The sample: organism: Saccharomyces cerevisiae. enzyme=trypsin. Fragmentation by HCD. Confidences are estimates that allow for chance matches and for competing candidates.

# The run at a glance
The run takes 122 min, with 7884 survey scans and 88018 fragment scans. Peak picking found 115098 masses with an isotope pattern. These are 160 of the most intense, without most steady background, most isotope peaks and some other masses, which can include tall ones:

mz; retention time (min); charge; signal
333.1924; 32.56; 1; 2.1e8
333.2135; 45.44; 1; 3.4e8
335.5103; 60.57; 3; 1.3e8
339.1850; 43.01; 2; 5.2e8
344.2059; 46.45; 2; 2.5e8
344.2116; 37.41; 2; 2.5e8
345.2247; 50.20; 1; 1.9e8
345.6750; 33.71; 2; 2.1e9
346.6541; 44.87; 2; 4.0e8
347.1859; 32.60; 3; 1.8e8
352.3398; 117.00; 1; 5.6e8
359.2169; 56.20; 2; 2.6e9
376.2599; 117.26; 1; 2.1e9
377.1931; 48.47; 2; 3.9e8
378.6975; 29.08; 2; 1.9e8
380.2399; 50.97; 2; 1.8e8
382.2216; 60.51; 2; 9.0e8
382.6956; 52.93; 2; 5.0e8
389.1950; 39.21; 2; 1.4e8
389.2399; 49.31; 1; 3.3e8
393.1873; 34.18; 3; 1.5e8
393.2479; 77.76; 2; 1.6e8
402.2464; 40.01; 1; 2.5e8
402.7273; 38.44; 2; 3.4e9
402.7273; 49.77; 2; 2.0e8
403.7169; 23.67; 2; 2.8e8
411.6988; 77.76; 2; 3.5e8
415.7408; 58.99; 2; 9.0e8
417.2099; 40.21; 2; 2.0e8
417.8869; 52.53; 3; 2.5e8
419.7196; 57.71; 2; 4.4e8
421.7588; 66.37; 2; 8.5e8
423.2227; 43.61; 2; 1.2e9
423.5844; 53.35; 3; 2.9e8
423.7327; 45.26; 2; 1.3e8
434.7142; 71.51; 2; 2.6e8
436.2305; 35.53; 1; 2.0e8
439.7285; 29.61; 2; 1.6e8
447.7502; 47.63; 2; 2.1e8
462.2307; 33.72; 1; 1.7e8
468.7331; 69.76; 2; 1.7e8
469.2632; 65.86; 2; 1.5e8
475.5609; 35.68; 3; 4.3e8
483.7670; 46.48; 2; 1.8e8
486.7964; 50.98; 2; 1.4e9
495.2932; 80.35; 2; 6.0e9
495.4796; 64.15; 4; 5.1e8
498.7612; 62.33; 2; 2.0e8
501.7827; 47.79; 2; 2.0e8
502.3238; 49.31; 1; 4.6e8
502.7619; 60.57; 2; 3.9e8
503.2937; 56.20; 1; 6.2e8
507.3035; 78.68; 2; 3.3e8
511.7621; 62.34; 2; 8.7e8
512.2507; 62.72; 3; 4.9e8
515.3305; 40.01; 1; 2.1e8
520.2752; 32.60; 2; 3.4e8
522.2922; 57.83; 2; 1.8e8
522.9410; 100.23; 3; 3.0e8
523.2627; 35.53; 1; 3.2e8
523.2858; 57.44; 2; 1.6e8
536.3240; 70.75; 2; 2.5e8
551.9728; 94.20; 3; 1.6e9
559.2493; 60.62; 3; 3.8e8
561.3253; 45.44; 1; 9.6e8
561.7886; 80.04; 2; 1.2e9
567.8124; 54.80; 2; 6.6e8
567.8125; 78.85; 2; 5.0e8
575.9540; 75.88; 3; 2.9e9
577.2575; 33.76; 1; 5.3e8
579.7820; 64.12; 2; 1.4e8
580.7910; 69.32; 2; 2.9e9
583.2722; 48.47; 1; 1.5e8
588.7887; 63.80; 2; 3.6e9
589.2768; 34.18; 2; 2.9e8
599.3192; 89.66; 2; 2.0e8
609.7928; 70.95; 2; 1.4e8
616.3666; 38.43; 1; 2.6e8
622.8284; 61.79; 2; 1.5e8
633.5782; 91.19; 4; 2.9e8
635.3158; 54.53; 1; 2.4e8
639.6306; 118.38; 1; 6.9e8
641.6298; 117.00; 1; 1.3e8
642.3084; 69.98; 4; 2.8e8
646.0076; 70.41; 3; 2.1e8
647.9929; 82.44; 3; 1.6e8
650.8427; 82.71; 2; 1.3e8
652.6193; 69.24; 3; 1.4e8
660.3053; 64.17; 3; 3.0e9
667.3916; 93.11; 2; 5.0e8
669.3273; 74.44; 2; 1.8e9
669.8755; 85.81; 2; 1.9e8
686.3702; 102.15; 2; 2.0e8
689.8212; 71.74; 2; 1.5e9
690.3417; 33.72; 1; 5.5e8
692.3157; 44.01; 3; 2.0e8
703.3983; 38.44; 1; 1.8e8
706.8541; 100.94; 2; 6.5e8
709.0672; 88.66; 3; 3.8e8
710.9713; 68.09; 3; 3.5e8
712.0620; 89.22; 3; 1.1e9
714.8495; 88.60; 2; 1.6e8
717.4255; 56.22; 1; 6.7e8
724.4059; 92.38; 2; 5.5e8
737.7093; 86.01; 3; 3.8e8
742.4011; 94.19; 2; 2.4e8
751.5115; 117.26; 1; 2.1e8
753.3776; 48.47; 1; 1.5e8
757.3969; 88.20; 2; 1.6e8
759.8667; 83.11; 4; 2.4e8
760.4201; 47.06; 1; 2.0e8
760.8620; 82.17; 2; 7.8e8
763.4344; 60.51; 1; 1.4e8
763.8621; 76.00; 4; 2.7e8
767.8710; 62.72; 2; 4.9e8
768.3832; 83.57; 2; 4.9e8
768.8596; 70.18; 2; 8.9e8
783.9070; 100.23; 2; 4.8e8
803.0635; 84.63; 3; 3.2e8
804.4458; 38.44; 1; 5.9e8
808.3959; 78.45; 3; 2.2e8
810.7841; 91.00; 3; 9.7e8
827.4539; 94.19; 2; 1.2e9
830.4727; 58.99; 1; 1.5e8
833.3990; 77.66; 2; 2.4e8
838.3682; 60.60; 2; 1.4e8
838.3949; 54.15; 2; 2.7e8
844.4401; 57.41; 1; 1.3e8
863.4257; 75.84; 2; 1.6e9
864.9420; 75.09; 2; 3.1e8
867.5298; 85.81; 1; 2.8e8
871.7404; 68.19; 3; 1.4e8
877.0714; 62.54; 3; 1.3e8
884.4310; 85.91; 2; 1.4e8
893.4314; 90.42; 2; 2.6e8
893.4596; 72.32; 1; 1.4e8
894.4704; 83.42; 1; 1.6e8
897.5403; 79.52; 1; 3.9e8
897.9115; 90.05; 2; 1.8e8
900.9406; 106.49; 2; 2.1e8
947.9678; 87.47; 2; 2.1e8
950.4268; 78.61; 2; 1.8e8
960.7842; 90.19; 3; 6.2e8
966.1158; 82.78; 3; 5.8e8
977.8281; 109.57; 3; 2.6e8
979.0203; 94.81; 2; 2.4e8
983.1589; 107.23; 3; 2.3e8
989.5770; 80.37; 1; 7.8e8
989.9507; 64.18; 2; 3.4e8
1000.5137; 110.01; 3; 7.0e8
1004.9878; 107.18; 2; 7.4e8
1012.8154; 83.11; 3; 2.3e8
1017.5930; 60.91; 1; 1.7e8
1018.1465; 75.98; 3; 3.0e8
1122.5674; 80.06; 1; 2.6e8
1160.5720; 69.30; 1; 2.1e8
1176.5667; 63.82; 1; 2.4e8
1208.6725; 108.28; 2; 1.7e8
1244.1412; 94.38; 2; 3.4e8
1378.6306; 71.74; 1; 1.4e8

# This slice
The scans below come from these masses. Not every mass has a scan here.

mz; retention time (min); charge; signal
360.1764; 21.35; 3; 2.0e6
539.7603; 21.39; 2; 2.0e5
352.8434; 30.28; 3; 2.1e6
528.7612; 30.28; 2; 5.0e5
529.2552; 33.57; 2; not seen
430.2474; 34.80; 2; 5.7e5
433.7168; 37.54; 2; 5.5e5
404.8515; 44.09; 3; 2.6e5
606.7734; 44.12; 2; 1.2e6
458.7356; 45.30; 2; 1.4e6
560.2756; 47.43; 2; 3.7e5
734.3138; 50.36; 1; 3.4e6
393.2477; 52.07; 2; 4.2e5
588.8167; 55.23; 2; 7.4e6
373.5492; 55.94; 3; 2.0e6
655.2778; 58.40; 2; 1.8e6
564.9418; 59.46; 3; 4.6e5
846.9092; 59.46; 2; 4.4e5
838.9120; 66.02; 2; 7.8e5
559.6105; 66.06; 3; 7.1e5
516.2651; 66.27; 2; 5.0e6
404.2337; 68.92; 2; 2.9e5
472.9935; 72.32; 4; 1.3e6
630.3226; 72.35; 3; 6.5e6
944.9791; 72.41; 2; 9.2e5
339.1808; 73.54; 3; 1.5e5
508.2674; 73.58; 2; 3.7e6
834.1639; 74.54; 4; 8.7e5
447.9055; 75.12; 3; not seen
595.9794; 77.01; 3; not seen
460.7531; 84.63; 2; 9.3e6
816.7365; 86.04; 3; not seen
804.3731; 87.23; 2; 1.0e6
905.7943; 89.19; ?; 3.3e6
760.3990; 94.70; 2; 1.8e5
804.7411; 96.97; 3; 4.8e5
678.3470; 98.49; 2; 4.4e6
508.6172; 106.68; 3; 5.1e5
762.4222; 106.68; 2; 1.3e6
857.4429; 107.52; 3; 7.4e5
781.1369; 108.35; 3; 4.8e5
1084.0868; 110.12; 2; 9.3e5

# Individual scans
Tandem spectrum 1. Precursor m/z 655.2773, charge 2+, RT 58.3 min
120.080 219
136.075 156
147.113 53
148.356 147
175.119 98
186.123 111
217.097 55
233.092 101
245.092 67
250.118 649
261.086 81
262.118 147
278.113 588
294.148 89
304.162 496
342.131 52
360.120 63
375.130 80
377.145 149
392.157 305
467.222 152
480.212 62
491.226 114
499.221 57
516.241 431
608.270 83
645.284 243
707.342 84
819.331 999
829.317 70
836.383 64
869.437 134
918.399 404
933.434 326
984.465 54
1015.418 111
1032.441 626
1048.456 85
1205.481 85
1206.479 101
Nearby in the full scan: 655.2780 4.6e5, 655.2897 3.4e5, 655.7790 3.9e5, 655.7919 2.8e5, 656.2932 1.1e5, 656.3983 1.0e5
Ranking:
  NYNVC[+71.0371]EPDER [0.90]
Explained peaks: immonium Y = 136.08, y1 = 175.12, a2 = 250.12, b2-NH3 = 261.09, b2 = 278.11, y2 = 304.16, int EPD = 342.13, b3-NH3 = 375.13, b3 = 392.16, b4 = 491.23, y4 = 516.24, y5 = 645.28, y6 = 819.33, y7 = 918.40, y8-NH3 = 1015.42, y8 = 1032.44

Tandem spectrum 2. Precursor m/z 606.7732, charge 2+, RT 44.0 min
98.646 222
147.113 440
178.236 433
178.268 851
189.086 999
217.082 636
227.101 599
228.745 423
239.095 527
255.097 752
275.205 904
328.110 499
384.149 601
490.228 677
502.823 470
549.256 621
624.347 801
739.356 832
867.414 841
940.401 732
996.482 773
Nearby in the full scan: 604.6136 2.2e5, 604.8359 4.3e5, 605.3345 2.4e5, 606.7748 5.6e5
Ranking:
  DTEQDSFDKK [0.99]
Explained peaks: y1 = 147.11, a2 = 189.09, b2 = 217.08, y2 = 275.21, b3-H2O = 328.11, y8-NH3++ = 490.23, y9++ = 549.26, y5 = 624.35, y6 = 739.36, y7 = 867.41, y8 = 996.48

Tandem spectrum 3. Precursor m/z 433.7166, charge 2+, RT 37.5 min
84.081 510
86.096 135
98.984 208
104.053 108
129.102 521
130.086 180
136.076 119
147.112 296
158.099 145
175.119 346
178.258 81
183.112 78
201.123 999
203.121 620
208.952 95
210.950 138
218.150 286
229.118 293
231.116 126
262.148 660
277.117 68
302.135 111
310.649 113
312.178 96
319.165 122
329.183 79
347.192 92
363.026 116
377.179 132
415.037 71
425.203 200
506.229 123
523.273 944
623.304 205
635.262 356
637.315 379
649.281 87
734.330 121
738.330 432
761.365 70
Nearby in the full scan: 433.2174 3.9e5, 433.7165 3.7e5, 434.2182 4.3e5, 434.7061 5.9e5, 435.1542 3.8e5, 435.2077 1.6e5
Ranking:
  KDFEEAK [0.99]
Explained peaks: immonium K-NH3 = 84.08, y1-H2O = 129.10, y1-NH3 = 130.09, y1 = 147.11, y2-NH3 = 201.12, y2 = 218.15, y3-H2O = 329.18, y3 = 347.19, p-NH3++ = 425.20, y5 = 623.30, b5 = 649.28, y6 = 738.33

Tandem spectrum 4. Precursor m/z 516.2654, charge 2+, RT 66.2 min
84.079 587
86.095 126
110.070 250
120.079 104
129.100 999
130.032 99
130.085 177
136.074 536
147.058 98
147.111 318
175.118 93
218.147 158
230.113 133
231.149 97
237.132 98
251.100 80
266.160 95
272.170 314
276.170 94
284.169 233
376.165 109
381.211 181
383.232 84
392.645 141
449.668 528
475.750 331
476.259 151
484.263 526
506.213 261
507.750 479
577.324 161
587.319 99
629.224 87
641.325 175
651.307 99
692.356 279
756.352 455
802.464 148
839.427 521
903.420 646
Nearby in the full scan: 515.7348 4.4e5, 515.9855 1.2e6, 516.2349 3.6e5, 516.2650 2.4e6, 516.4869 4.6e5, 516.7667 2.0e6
Ranking:
  KFDLM(+15.99)YAK [0.99]
Explained peaks: immonium K-NH3 = 84.08, immonium L/I = 86.10, immonium F = 120.08, y1-H2O = 129.10, y1-NH3 = 130.09, immonium Y = 136.07, y1 = 147.11, y2 = 218.15, b2 = 276.17, y3 = 381.21, p-CH4SO++ = 484.26, p-NH3++ = 507.75, y5-CH4SO = 577.32, y5 = 641.33, b5 = 651.31, y6-CH4SO = 692.36, y6 = 756.35, y7 = 903.42

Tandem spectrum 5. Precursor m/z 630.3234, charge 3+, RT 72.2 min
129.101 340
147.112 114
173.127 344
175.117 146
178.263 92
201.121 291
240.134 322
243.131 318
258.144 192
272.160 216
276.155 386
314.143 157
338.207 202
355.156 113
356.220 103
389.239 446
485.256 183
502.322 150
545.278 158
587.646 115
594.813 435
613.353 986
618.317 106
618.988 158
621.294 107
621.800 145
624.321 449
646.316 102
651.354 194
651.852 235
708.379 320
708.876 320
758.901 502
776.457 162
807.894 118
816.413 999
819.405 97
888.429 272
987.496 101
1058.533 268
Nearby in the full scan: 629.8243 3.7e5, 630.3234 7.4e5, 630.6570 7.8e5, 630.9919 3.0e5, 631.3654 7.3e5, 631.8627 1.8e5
Ranking:
  EKDTNIVFYTSPYRR [0.99]
Explained peaks: y1 = 175.12, b2-H2O = 240.13, b2 = 258.14, y8++ = 545.28, y9++ = 594.81, p-H2O+++ = 624.32, y10++ = 651.35, y10++ M+1 = 651.85, y11++ = 708.38, y11++ M+1 = 708.88, y12++ = 758.90, y13-NH3++ = 807.89, y13++ = 816.41

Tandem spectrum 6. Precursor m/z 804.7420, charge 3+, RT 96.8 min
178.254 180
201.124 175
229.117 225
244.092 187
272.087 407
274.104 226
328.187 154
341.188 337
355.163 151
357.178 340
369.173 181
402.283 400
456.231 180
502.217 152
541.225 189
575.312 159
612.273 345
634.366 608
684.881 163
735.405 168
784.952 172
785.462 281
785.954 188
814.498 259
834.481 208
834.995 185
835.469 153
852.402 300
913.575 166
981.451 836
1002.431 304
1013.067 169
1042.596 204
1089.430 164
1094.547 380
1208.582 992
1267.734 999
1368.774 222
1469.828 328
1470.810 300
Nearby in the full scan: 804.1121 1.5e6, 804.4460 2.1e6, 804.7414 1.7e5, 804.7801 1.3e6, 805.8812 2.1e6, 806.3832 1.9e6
Ranking:
  LGIMEQKDSSINIENYLEDAK via the M+2 peak [0.85]
Explained peaks: y2-NH3 = 201.12, int NIE = 357.18, y5 = 575.31, y7 = 852.40, y8 = 981.45, y9 = 1094.55, y10 = 1208.58

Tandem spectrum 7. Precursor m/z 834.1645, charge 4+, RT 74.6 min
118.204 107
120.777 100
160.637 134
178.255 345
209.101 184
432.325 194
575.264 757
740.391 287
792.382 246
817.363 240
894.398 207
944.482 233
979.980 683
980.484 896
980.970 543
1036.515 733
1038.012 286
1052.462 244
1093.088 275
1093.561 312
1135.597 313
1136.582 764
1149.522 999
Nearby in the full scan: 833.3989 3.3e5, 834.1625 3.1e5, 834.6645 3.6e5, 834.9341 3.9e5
Ranking:
  KASAPGEVPQIAVSNHGDEAIIPASAYSDSSHK [0.60]
Explained peaks: y11++ = 575.26, b8 = 740.39, y8 = 894.40, b19++ = 944.48, b20++ = 979.98, b20++ M+1 = 980.48, b21++ = 1036.52, y10 = 1052.46, y11 = 1149.52

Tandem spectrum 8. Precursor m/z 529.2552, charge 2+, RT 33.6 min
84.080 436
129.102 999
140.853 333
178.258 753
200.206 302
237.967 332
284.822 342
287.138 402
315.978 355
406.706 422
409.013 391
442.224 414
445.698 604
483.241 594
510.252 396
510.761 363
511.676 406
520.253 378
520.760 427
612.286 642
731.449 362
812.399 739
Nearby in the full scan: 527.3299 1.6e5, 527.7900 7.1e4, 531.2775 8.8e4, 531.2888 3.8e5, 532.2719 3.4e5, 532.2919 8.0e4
Ranking:
  SSASLEHGNR [0.90]
Explained peaks: y7++ = 406.71, y8++ = 442.22, y4 = 483.24, p-H2O++ = 520.25, p-H2O++ M+1 = 520.76, y5 = 612.29, y7 = 812.40

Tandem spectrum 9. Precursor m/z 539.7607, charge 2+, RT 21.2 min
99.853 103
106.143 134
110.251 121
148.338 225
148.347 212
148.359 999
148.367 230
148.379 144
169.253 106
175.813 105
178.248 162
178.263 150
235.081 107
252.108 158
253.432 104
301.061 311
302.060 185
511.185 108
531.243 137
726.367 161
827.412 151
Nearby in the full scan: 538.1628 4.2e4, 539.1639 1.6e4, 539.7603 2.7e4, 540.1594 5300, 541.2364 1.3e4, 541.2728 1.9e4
Ranking:
  NHTAHNQTR [0.90]
Explained peaks: b2-NH3 = 235.08, b2 = 252.11, p-NH3++ = 531.24, y6 = 726.37, y7 = 827.41

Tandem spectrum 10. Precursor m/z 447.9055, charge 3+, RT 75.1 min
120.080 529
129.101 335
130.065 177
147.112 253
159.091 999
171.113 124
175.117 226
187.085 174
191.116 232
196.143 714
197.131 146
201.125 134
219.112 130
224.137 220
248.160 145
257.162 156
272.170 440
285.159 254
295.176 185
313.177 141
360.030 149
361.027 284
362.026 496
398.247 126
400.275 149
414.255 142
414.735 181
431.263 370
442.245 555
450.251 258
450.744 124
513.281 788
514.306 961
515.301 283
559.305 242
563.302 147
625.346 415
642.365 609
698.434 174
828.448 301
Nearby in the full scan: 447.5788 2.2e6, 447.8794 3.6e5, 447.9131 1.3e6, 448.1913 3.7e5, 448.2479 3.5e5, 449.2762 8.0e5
Ranking:
  (-17.03)-QIAFAWQNKPR [0.98]
Explained peaks: immonium F = 120.08, immonium W = 159.09, y1 = 175.12, int AF-CO = 191.12, a2 = 197.13, int AF = 219.11, y2 = 272.17, y5-NH3++ = 313.18, y6++ = 414.74, y7++ = 450.25, y4 = 514.31, y9++ = 559.31, y5-NH3 = 625.35, y5 = 642.37, y6 = 828.45

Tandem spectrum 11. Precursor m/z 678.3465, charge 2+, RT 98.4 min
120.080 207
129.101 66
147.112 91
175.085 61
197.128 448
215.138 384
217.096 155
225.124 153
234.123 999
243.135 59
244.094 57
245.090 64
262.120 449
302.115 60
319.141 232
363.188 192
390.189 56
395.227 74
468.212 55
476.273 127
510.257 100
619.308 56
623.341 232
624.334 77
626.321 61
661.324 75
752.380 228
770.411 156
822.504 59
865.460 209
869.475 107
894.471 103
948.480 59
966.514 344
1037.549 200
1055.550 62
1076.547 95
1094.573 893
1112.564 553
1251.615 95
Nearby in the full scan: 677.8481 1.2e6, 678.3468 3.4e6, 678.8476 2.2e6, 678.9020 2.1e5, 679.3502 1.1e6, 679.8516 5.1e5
Ranking:
  NFGATLEFITDK [0.99]
Explained peaks: immonium F = 120.08, y1-H2O = 129.10, y1 = 147.11, int TL-H2O = 197.13, int TL = 215.14, int LE-H2O = 225.12, a2 = 234.12, int LE = 243.14, b2-NH3 = 245.09, b2 = 262.12, b3-NH3 = 302.12, b3 = 319.14, y3 = 363.19, y4 = 476.27, y5 = 623.34, y6 = 752.38, y7 = 865.46, y8 = 966.51, y9 = 1037.55, b10-H2O = 1076.55, b10 = 1094.57

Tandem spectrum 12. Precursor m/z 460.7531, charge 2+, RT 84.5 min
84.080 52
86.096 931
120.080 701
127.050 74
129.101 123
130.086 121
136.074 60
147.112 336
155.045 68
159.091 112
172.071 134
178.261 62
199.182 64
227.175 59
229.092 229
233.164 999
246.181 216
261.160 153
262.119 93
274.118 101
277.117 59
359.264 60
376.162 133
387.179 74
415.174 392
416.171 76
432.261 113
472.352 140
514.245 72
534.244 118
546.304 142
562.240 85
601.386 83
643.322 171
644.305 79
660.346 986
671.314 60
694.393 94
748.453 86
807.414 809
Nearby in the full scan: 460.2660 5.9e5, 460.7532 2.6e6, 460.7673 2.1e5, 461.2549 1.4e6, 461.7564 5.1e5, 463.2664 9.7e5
Ranking:
  LFNNWVK [0.99]
Explained peaks: immonium K-NH3 = 84.08, immonium L/I = 86.10, immonium F = 120.08, y1-H2O = 129.10, y1-NH3 = 130.09, y1 = 147.11, immonium W = 159.09, int NN = 229.09, a2 = 233.16, y2 = 246.18, b2 = 261.16, int FN = 262.12, int FNN = 376.16, int NNW = 415.17, y3 = 432.26, y4 = 546.30, int FNNW = 562.24, y5-NH3 = 643.32, y5 = 660.35, y6 = 807.41

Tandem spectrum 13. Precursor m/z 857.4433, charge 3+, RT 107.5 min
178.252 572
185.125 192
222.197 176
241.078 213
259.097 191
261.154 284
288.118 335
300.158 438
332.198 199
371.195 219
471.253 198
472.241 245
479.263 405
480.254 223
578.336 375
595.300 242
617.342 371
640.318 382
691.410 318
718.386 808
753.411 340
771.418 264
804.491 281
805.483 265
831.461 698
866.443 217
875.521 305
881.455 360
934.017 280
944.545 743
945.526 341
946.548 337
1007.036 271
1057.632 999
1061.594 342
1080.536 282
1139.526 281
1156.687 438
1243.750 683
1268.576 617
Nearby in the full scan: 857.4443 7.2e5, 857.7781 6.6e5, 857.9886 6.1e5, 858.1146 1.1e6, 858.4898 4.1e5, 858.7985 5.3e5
Ranking:
  ELHLM(+15.99)LQEEELQDAALLVFANK [0.98]
Explained peaks: y2 = 261.15, y3 = 332.20, y4 = 479.26, y5 = 578.34, b5 = 640.32, y6 = 691.41, b6 = 753.41, y7 = 804.49, y8 = 875.52, b7 = 881.46, y10 = 1061.59, b9 = 1139.53, b10 = 1268.58

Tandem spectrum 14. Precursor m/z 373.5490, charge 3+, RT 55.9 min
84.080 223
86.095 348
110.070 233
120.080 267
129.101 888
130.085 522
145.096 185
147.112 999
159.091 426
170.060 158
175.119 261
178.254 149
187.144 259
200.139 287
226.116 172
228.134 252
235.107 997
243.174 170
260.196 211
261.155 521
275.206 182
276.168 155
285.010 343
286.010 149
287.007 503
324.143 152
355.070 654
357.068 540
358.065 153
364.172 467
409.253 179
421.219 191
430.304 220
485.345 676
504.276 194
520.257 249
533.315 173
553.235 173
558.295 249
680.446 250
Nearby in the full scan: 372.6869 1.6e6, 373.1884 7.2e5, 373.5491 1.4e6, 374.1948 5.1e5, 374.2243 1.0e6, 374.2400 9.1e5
Ranking:
  ATEHHLGLLK [0.99]
Explained peaks: immonium K-NH3 = 84.08, immonium L/I = 86.10, immonium H = 110.07, y1-H2O = 129.10, y1-NH3 = 130.09, a2 = 145.10, y1 = 147.11, y3++ = 187.14, y2-NH3 = 243.17, y2 = 260.20, y7++ = 409.25, b8-H2O++ = 421.22, y4 = 430.30, y6 = 680.45

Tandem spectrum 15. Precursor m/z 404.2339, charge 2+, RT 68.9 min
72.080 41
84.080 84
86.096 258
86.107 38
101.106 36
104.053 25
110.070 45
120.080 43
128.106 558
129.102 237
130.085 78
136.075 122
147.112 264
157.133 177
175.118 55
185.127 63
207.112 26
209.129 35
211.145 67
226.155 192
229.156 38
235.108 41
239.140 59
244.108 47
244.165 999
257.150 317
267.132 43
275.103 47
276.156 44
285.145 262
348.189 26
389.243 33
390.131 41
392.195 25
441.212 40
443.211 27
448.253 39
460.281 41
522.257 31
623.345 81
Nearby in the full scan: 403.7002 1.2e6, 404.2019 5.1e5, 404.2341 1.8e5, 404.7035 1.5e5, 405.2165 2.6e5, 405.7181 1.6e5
Ranking:
  ALYALEK [0.80]
Explained peaks: immonium K-NH3 = 84.08, immonium L/I = 86.10, immonium K = 101.11, y1-H2O = 129.10, y1-NH3 = 130.09, immonium Y = 136.08, y1 = 147.11, a2 = 157.13, b2 = 185.13, y2 = 276.16, b3 = 348.19, y3 = 389.24, y4 = 460.28, y5 = 623.35

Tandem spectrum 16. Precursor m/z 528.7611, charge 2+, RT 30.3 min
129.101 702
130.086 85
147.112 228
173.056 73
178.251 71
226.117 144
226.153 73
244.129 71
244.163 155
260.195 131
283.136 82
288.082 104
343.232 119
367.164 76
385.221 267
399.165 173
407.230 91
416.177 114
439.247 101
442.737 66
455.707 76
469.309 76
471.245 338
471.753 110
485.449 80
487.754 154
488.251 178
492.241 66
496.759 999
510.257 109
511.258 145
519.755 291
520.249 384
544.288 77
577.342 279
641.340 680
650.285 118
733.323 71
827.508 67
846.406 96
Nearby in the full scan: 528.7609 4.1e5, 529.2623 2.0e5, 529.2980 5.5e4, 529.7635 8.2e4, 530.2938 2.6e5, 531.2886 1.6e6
Ranking:
  N(+0.98)GDKPHM(+15.99)LK [0.99]
Explained peaks: y1-H2O = 129.10, y1-NH3 = 130.09, y1 = 147.11, b2 = 173.06, int KP = 226.15, int DK = 244.13, y2 = 260.20, b3 = 288.08, y3-CH4SO = 343.23, y6++ = 385.22, b7++ = 399.17, y3 = 407.23, b4 = 416.18, y8-CH4SO++ = 439.25, y7++ = 442.74, b8++ = 455.71, y8++ = 471.25, p-CH4SO++ = 496.76, p-H2O++ = 519.76, p-NH3++ = 520.25, y4 = 544.29, y5-CH4SO = 577.34, y5 = 641.34, b6 = 650.29, b7-CH4SO = 733.32, b8-CH4SO = 846.41

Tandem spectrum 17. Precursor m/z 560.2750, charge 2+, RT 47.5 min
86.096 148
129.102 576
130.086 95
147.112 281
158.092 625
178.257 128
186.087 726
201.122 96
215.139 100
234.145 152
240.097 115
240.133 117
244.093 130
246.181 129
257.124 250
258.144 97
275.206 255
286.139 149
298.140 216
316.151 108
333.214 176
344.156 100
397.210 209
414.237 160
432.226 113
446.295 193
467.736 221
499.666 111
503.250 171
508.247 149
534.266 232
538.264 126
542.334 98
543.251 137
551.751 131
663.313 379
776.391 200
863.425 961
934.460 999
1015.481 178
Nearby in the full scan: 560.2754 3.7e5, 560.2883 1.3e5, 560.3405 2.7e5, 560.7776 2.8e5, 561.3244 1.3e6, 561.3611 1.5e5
Ranking:
  NAASIEHYSK [0.99]
Explained peaks: immonium L/I = 86.10, y1-H2O = 129.10, y1-NH3 = 130.09, y1 = 147.11, a2 = 158.09, b2 = 186.09, int SI = 201.12, y2 = 234.15, b3-NH3 = 240.10, b3 = 257.12, b4 = 344.16, y3 = 397.21, y8++ = 467.74, y9++ = 503.25, y4 = 534.27, y5 = 663.31, y6 = 776.39, y7 = 863.43, y8 = 934.46

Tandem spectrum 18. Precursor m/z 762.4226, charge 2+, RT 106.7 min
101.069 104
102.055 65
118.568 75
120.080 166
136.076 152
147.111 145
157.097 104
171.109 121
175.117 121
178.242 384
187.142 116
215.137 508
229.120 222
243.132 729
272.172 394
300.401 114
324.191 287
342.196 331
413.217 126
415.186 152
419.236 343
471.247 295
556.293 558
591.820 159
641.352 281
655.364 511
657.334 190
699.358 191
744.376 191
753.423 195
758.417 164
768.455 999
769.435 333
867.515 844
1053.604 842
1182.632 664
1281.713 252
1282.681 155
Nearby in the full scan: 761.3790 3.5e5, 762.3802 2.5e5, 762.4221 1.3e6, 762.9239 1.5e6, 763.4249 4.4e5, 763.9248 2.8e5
Ranking:
  ELVEWVLVHFPR [0.99]
Explained peaks: a1 = 102.06, immonium F = 120.08, y1 = 175.12, a2 = 215.14, b2 = 243.13, y2 = 272.17, b3-H2O = 324.19, b3 = 342.20, y3 = 419.24, b4 = 471.25, y4 = 556.29, y9++ = 591.82, y10++ = 641.35, y5 = 655.36, b5 = 657.33, p-H2O++ = 753.42, y6 = 768.46, y7 = 867.52, y8 = 1053.60, y9 = 1182.63, y10 = 1281.71

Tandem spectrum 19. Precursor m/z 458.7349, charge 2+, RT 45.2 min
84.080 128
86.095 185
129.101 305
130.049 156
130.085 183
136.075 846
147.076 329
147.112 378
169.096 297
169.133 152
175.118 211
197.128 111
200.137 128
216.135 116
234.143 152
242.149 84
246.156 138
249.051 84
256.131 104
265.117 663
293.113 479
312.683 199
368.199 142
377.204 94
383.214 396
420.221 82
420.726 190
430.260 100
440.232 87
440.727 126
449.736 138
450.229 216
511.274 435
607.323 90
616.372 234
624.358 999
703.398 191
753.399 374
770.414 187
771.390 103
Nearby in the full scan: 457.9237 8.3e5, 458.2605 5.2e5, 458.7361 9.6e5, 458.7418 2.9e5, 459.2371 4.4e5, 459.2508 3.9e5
Ranking:
  YELQHAR [0.99]
Explained peaks: immonium L/I = 86.10, immonium Y = 136.08, y1 = 175.12, int LQ = 242.15, y2 = 246.16, a2 = 265.12, b2 = 293.11, y5++ = 312.68, y6-H2O++ = 368.20, y6++ = 377.20, y3 = 383.21, p-H2O++ = 449.74, p-NH3++ = 450.23, y4 = 511.27, y5-NH3 = 607.32, y5 = 624.36, y6 = 753.40

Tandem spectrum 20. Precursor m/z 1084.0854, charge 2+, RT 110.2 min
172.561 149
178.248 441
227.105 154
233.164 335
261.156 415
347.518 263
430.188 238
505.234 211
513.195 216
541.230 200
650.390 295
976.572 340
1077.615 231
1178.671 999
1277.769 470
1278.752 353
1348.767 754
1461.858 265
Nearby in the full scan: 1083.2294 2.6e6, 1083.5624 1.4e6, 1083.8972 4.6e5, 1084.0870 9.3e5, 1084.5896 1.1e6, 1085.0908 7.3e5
Ranking:
  FLEDSNLAVTTNVLNYILK [0.99]
Explained peaks: a2 = 233.16, b2 = 261.16, int DSNL = 430.19, b4 = 505.23, y5 = 650.39, y8 = 976.57, y9 = 1077.62, y10 = 1178.67, y11 = 1277.77, y12 = 1348.77, y13 = 1461.86

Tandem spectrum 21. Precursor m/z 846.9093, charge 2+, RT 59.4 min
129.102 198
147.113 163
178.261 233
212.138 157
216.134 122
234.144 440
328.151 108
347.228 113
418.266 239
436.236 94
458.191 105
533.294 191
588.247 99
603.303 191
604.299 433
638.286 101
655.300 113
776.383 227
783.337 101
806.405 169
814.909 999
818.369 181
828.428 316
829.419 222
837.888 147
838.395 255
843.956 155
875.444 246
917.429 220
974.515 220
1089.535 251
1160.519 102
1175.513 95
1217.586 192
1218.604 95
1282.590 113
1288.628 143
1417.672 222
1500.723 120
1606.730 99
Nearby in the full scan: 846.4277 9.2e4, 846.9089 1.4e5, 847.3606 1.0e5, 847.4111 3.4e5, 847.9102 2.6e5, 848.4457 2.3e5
Ranking:
  KM(+15.99)EAQDVVQDDALSK [0.99]
Explained peaks: y1-H2O = 129.10, y1 = 147.11, b2-CH4SO = 212.14, y2-H2O = 216.13, y2 = 234.14, y3 = 347.23, y4 = 418.27, y5 = 533.29, b11++ = 638.29, b6-CH4SO = 655.30, y7 = 776.38, p-CH4SO++ = 814.91, b7 = 818.37, p-H2O++ = 837.89, p-NH3++ = 838.40, y8 = 875.44, b8 = 917.43, y9 = 974.52, y10 = 1089.54, b10 = 1160.52, y11 = 1217.59, b12-CH4SO = 1282.59, y12 = 1288.63, y13 = 1417.67, y14-CH4SO = 1500.72

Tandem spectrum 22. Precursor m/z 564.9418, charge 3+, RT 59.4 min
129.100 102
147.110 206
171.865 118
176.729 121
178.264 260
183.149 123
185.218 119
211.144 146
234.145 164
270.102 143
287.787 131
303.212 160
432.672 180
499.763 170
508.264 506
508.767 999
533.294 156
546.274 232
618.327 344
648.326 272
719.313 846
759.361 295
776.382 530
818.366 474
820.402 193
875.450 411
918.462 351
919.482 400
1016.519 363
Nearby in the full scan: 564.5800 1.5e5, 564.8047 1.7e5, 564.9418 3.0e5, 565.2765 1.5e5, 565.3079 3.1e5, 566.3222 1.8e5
The same neutral mass as scan 21, in a different charge state and at about the same time. The peaks in common include that scan's b7, y1, y2, y5, y7 and y8.
Ranking:
  KM(+15.99)EAQDVVQDDALSK [0.99]
Explained peaks: y1 = 147.11, y2 = 234.15, y5 = 533.29, y6 = 648.33, b6 = 719.31, y7-NH3 = 759.36, y7 = 776.38, b7 = 818.37, y8 = 875.45

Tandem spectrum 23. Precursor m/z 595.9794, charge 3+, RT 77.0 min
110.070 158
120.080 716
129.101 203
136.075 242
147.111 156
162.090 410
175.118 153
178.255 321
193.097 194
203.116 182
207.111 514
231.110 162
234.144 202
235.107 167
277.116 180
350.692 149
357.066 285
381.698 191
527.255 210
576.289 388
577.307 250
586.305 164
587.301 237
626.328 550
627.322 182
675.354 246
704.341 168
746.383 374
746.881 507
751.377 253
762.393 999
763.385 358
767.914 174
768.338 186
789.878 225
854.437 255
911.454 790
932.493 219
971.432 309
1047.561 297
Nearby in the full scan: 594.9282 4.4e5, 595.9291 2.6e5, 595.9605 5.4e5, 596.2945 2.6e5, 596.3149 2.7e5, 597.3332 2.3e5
Ranking:
  ARPDSVLDGISVYHTR [0.99]
Explained peaks: immonium H = 110.07, immonium Y = 136.08, y1 = 175.12, y6++ = 381.70, b5 = 527.26, y4 = 576.29, b6 = 626.33, y5 = 675.35, b14-H2O++ = 746.88, y6 = 762.39, b8 = 854.44, b9 = 911.45, y8 = 932.49

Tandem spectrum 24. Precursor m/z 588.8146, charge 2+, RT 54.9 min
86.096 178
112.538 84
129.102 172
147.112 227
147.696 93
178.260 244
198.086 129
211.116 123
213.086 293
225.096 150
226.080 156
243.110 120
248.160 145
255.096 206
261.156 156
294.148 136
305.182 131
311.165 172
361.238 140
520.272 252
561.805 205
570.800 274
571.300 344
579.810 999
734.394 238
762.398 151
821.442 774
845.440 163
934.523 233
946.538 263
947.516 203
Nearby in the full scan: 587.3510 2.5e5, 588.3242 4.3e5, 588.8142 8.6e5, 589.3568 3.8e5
Ranking:
  QNLSTINTGTK [0.99]
Explained peaks: immonium L/I = 86.10, y1-H2O = 129.10, y1 = 147.11, b2-H2O = 225.10, b2-NH3 = 226.08, b2 = 243.11, y2 = 248.16, y3 = 305.18, y5 = 520.27, p-H2O++ = 579.81, y7 = 734.39, y8 = 821.44, y9 = 934.52

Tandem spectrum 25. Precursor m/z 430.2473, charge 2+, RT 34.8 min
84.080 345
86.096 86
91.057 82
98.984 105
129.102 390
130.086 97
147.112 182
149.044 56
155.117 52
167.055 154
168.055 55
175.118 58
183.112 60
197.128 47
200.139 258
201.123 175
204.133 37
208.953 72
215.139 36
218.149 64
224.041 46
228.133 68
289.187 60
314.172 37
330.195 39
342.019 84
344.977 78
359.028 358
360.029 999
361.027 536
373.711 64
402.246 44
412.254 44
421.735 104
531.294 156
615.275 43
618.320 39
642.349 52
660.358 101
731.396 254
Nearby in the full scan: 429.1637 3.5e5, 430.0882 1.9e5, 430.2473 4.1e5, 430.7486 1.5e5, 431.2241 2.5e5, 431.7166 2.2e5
Ranking:
  KAELEAAK [0.85]
Explained peaks: immonium K-NH3 = 84.08, immonium L/I = 86.10, y1-H2O = 129.10, y1-NH3 = 130.09, y1 = 147.11, b2-NH3 = 183.11, b2 = 200.14, y2-NH3 = 201.12, y2 = 218.15, y3 = 289.19, int AEL = 314.17, p-NH3++ = 421.74, b6 = 642.35, y6 = 660.36, y7 = 731.40

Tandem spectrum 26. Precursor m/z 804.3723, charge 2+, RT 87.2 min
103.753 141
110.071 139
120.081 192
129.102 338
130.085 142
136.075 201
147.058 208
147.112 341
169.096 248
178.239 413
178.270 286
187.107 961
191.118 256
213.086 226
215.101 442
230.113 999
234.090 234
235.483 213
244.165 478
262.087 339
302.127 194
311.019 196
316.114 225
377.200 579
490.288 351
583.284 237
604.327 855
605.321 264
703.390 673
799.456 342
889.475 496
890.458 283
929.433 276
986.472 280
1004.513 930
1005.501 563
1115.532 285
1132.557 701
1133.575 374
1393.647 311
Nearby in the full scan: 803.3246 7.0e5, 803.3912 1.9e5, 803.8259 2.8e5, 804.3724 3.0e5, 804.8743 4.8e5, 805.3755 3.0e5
Ranking:
  DVSC[+71.0371]QDWVNLTEK [0.90]
Explained peaks: y1-H2O = 129.10, y1-NH3 = 130.09, y1 = 147.11, a2 = 187.11, b2 = 215.10, int SC[+71.0371]-CO = 234.09, int SC[+71.0371] = 262.09, y3 = 377.20, y4 = 490.29, y5 = 604.33, y6 = 703.39, y7 = 889.48, y8-H2O = 986.47, y8 = 1004.51, y9-NH3 = 1115.53, y9 = 1132.56, y11 = 1393.65

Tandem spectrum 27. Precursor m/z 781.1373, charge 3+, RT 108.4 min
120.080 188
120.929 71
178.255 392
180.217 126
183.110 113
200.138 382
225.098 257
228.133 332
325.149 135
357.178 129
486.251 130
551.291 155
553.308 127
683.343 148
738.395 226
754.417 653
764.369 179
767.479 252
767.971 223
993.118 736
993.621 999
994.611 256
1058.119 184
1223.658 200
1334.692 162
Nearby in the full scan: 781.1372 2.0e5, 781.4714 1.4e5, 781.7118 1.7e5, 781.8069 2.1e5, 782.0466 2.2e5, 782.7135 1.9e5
Ranking:
  NLEPLLQPLLRPIDQVILTR [0.60]
Explained peaks: a2 = 200.14, b2 = 228.13, b3 = 357.18, y13++ = 767.48, y17++ = 993.12, y17++ M+1 = 993.62

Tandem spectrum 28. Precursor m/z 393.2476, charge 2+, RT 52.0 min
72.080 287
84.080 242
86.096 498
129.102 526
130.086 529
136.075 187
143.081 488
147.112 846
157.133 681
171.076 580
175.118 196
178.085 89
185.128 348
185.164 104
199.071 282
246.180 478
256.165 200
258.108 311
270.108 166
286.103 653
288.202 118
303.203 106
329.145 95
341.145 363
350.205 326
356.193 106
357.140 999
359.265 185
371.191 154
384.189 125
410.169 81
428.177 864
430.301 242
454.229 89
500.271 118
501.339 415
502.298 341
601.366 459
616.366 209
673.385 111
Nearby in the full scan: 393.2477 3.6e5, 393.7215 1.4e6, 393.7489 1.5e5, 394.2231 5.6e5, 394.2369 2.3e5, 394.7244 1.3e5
Ranking:
  ALVAQGVK [0.90]
  AIGNLAVK [0.10]
Explained peaks (best match): immonium V = 72.08, immonium K-NH3 = 84.08, immonium L/I = 86.10, y1-H2O = 129.10, y1-NH3 = 130.09, y1 = 147.11, a2 = 157.13, b2 = 185.13, y2 = 246.18, y3 = 303.20, int VAQG = 356.19, y5 = 502.30, y6 = 601.37

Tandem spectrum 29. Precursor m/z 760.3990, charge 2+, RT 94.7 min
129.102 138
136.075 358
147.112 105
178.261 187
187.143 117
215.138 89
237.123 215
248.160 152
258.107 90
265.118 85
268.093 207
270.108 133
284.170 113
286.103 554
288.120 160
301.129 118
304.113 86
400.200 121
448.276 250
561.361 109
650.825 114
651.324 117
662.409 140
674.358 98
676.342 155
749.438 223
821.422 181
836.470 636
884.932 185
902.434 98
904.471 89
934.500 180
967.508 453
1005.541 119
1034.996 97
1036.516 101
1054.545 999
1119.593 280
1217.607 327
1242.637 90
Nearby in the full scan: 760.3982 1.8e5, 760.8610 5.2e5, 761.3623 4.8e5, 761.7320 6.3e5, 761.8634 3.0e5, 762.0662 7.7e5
Ranking:
  DATLNALFYNIHK [0.99]
Explained peaks: y1-H2O = 129.10, immonium Y = 136.08, y1 = 147.11, b3-H2O = 270.11, y2 = 284.17, b3 = 288.12, y5 = 674.36, y6 = 821.42, y7 = 934.50, y8 = 1005.54, y9 = 1119.59

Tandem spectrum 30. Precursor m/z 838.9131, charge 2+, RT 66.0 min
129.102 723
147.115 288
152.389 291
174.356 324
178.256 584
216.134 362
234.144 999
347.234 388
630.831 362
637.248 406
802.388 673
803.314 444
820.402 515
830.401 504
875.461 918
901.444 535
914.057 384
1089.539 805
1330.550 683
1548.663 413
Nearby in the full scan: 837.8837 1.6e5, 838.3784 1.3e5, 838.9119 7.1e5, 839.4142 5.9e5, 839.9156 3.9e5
Relative to scan 22, the neutral mass is about 15.99 Da lighter. The peaks in common include scan 22's y1, y2 and y8. Moved by the same mass: that scan's b7 to 802.39.
Ranking:
  KMEAQDVVQDDALSK [0.90]
Explained peaks: y1 = 147.12, y2-H2O = 216.13, y2 = 234.14, y3 = 347.23, b7 = 802.39, p-NH3++ = 830.40, y8 = 875.46

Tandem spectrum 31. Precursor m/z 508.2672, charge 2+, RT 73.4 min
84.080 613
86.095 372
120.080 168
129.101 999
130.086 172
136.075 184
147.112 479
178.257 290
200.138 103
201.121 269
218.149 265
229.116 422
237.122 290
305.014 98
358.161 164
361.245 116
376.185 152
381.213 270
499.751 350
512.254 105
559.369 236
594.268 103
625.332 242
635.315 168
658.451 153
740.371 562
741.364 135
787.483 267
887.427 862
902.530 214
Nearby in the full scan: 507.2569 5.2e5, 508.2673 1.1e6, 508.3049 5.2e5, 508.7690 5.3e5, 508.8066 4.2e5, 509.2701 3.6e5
Against scan 4, the neutral mass is about 16.00 Da lighter. Shared peaks include scan 4's y1, y2 and y3. Shifted by that mass: scan 4's b5 to 635.32, y5 to 625.33, y6 to 740.37, y7 to 887.43.
Ranking:
  KFDLMYAK [0.99]
Explained peaks: immonium K-NH3 = 84.08, immonium L/I = 86.10, immonium F = 120.08, y1-H2O = 129.10, y1-NH3 = 130.09, immonium Y = 136.08, y1 = 147.11, y2-H2O = 200.14, y2-NH3 = 201.12, y2 = 218.15, int DL = 229.12, int FDL = 376.19, y3 = 381.21, p-NH3++ = 499.75, y4 = 512.25, y5 = 625.33, b5 = 635.32, y6 = 740.37, y7 = 887.43

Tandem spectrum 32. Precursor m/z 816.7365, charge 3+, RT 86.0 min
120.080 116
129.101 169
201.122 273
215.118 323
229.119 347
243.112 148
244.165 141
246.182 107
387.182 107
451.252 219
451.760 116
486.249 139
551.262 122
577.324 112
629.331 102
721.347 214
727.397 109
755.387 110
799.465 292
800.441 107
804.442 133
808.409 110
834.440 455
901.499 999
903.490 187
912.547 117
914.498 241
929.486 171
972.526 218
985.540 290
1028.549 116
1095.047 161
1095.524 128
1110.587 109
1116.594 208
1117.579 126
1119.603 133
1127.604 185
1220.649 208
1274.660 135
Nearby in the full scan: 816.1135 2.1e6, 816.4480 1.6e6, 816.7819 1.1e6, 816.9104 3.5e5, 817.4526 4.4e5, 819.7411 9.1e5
Ranking: none found

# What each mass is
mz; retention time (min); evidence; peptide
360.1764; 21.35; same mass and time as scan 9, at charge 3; NHTAHNQTR
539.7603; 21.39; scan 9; NHTAHNQTR
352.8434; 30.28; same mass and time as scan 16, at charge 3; N(+0.98)GDKPHM(+15.99)LK
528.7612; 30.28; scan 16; N(+0.98)GDKPHM(+15.99)LK
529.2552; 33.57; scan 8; SSASLEHGNR
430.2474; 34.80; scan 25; KAELEAAK
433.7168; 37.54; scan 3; KDFEEAK
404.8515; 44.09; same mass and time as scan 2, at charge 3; DTEQDSFDKK
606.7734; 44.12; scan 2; DTEQDSFDKK
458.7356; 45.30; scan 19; YELQHAR
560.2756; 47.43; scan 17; NAASIEHYSK
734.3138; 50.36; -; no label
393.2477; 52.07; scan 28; ALVAQGVK
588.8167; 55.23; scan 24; QNLSTINTGTK
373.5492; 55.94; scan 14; ATEHHLGLLK
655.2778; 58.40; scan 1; NYNVC[+71.0371]EPDER
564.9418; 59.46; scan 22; KM(+15.99)EAQDVVQDDALSK
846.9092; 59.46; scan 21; KM(+15.99)EAQDVVQDDALSK
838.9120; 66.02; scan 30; KMEAQDVVQDDALSK
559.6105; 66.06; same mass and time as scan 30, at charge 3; KMEAQDVVQDDALSK
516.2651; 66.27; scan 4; KFDLM(+15.99)YAK
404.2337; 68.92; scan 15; ALYALEK (uncertain)
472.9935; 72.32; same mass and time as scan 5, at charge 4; EKDTNIVFYTSPYRR
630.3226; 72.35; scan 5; EKDTNIVFYTSPYRR
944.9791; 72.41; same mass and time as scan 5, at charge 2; EKDTNIVFYTSPYRR
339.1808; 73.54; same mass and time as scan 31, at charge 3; KFDLMYAK
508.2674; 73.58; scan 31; KFDLMYAK
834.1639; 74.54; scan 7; KASAPGEVPQIAVSNHGDEAIIPASAYSDSSHK (uncertain)
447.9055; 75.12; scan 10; (-17.03)-QIAFAWQNKPR
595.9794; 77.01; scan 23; ARPDSVLDGISVYHTR
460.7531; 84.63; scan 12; LFNNWVK
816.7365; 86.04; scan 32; no label
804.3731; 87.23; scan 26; DVSC[+71.0371]QDWVNLTEK
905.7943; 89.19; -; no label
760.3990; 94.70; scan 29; DATLNALFYNIHK
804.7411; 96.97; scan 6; LGIMEQKDSSINIENYLEDAK via the M+2 peak
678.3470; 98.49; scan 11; NFGATLEFITDK
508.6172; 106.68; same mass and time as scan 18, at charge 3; ELVEWVLVHFPR
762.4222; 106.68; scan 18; ELVEWVLVHFPR
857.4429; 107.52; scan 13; ELHLM(+15.99)LQEEELQDAALLVFANK
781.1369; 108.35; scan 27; NLEPLLQPLLRPIDQVILTR (uncertain)
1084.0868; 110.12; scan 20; FLEDSNLAVTTNVLNYILK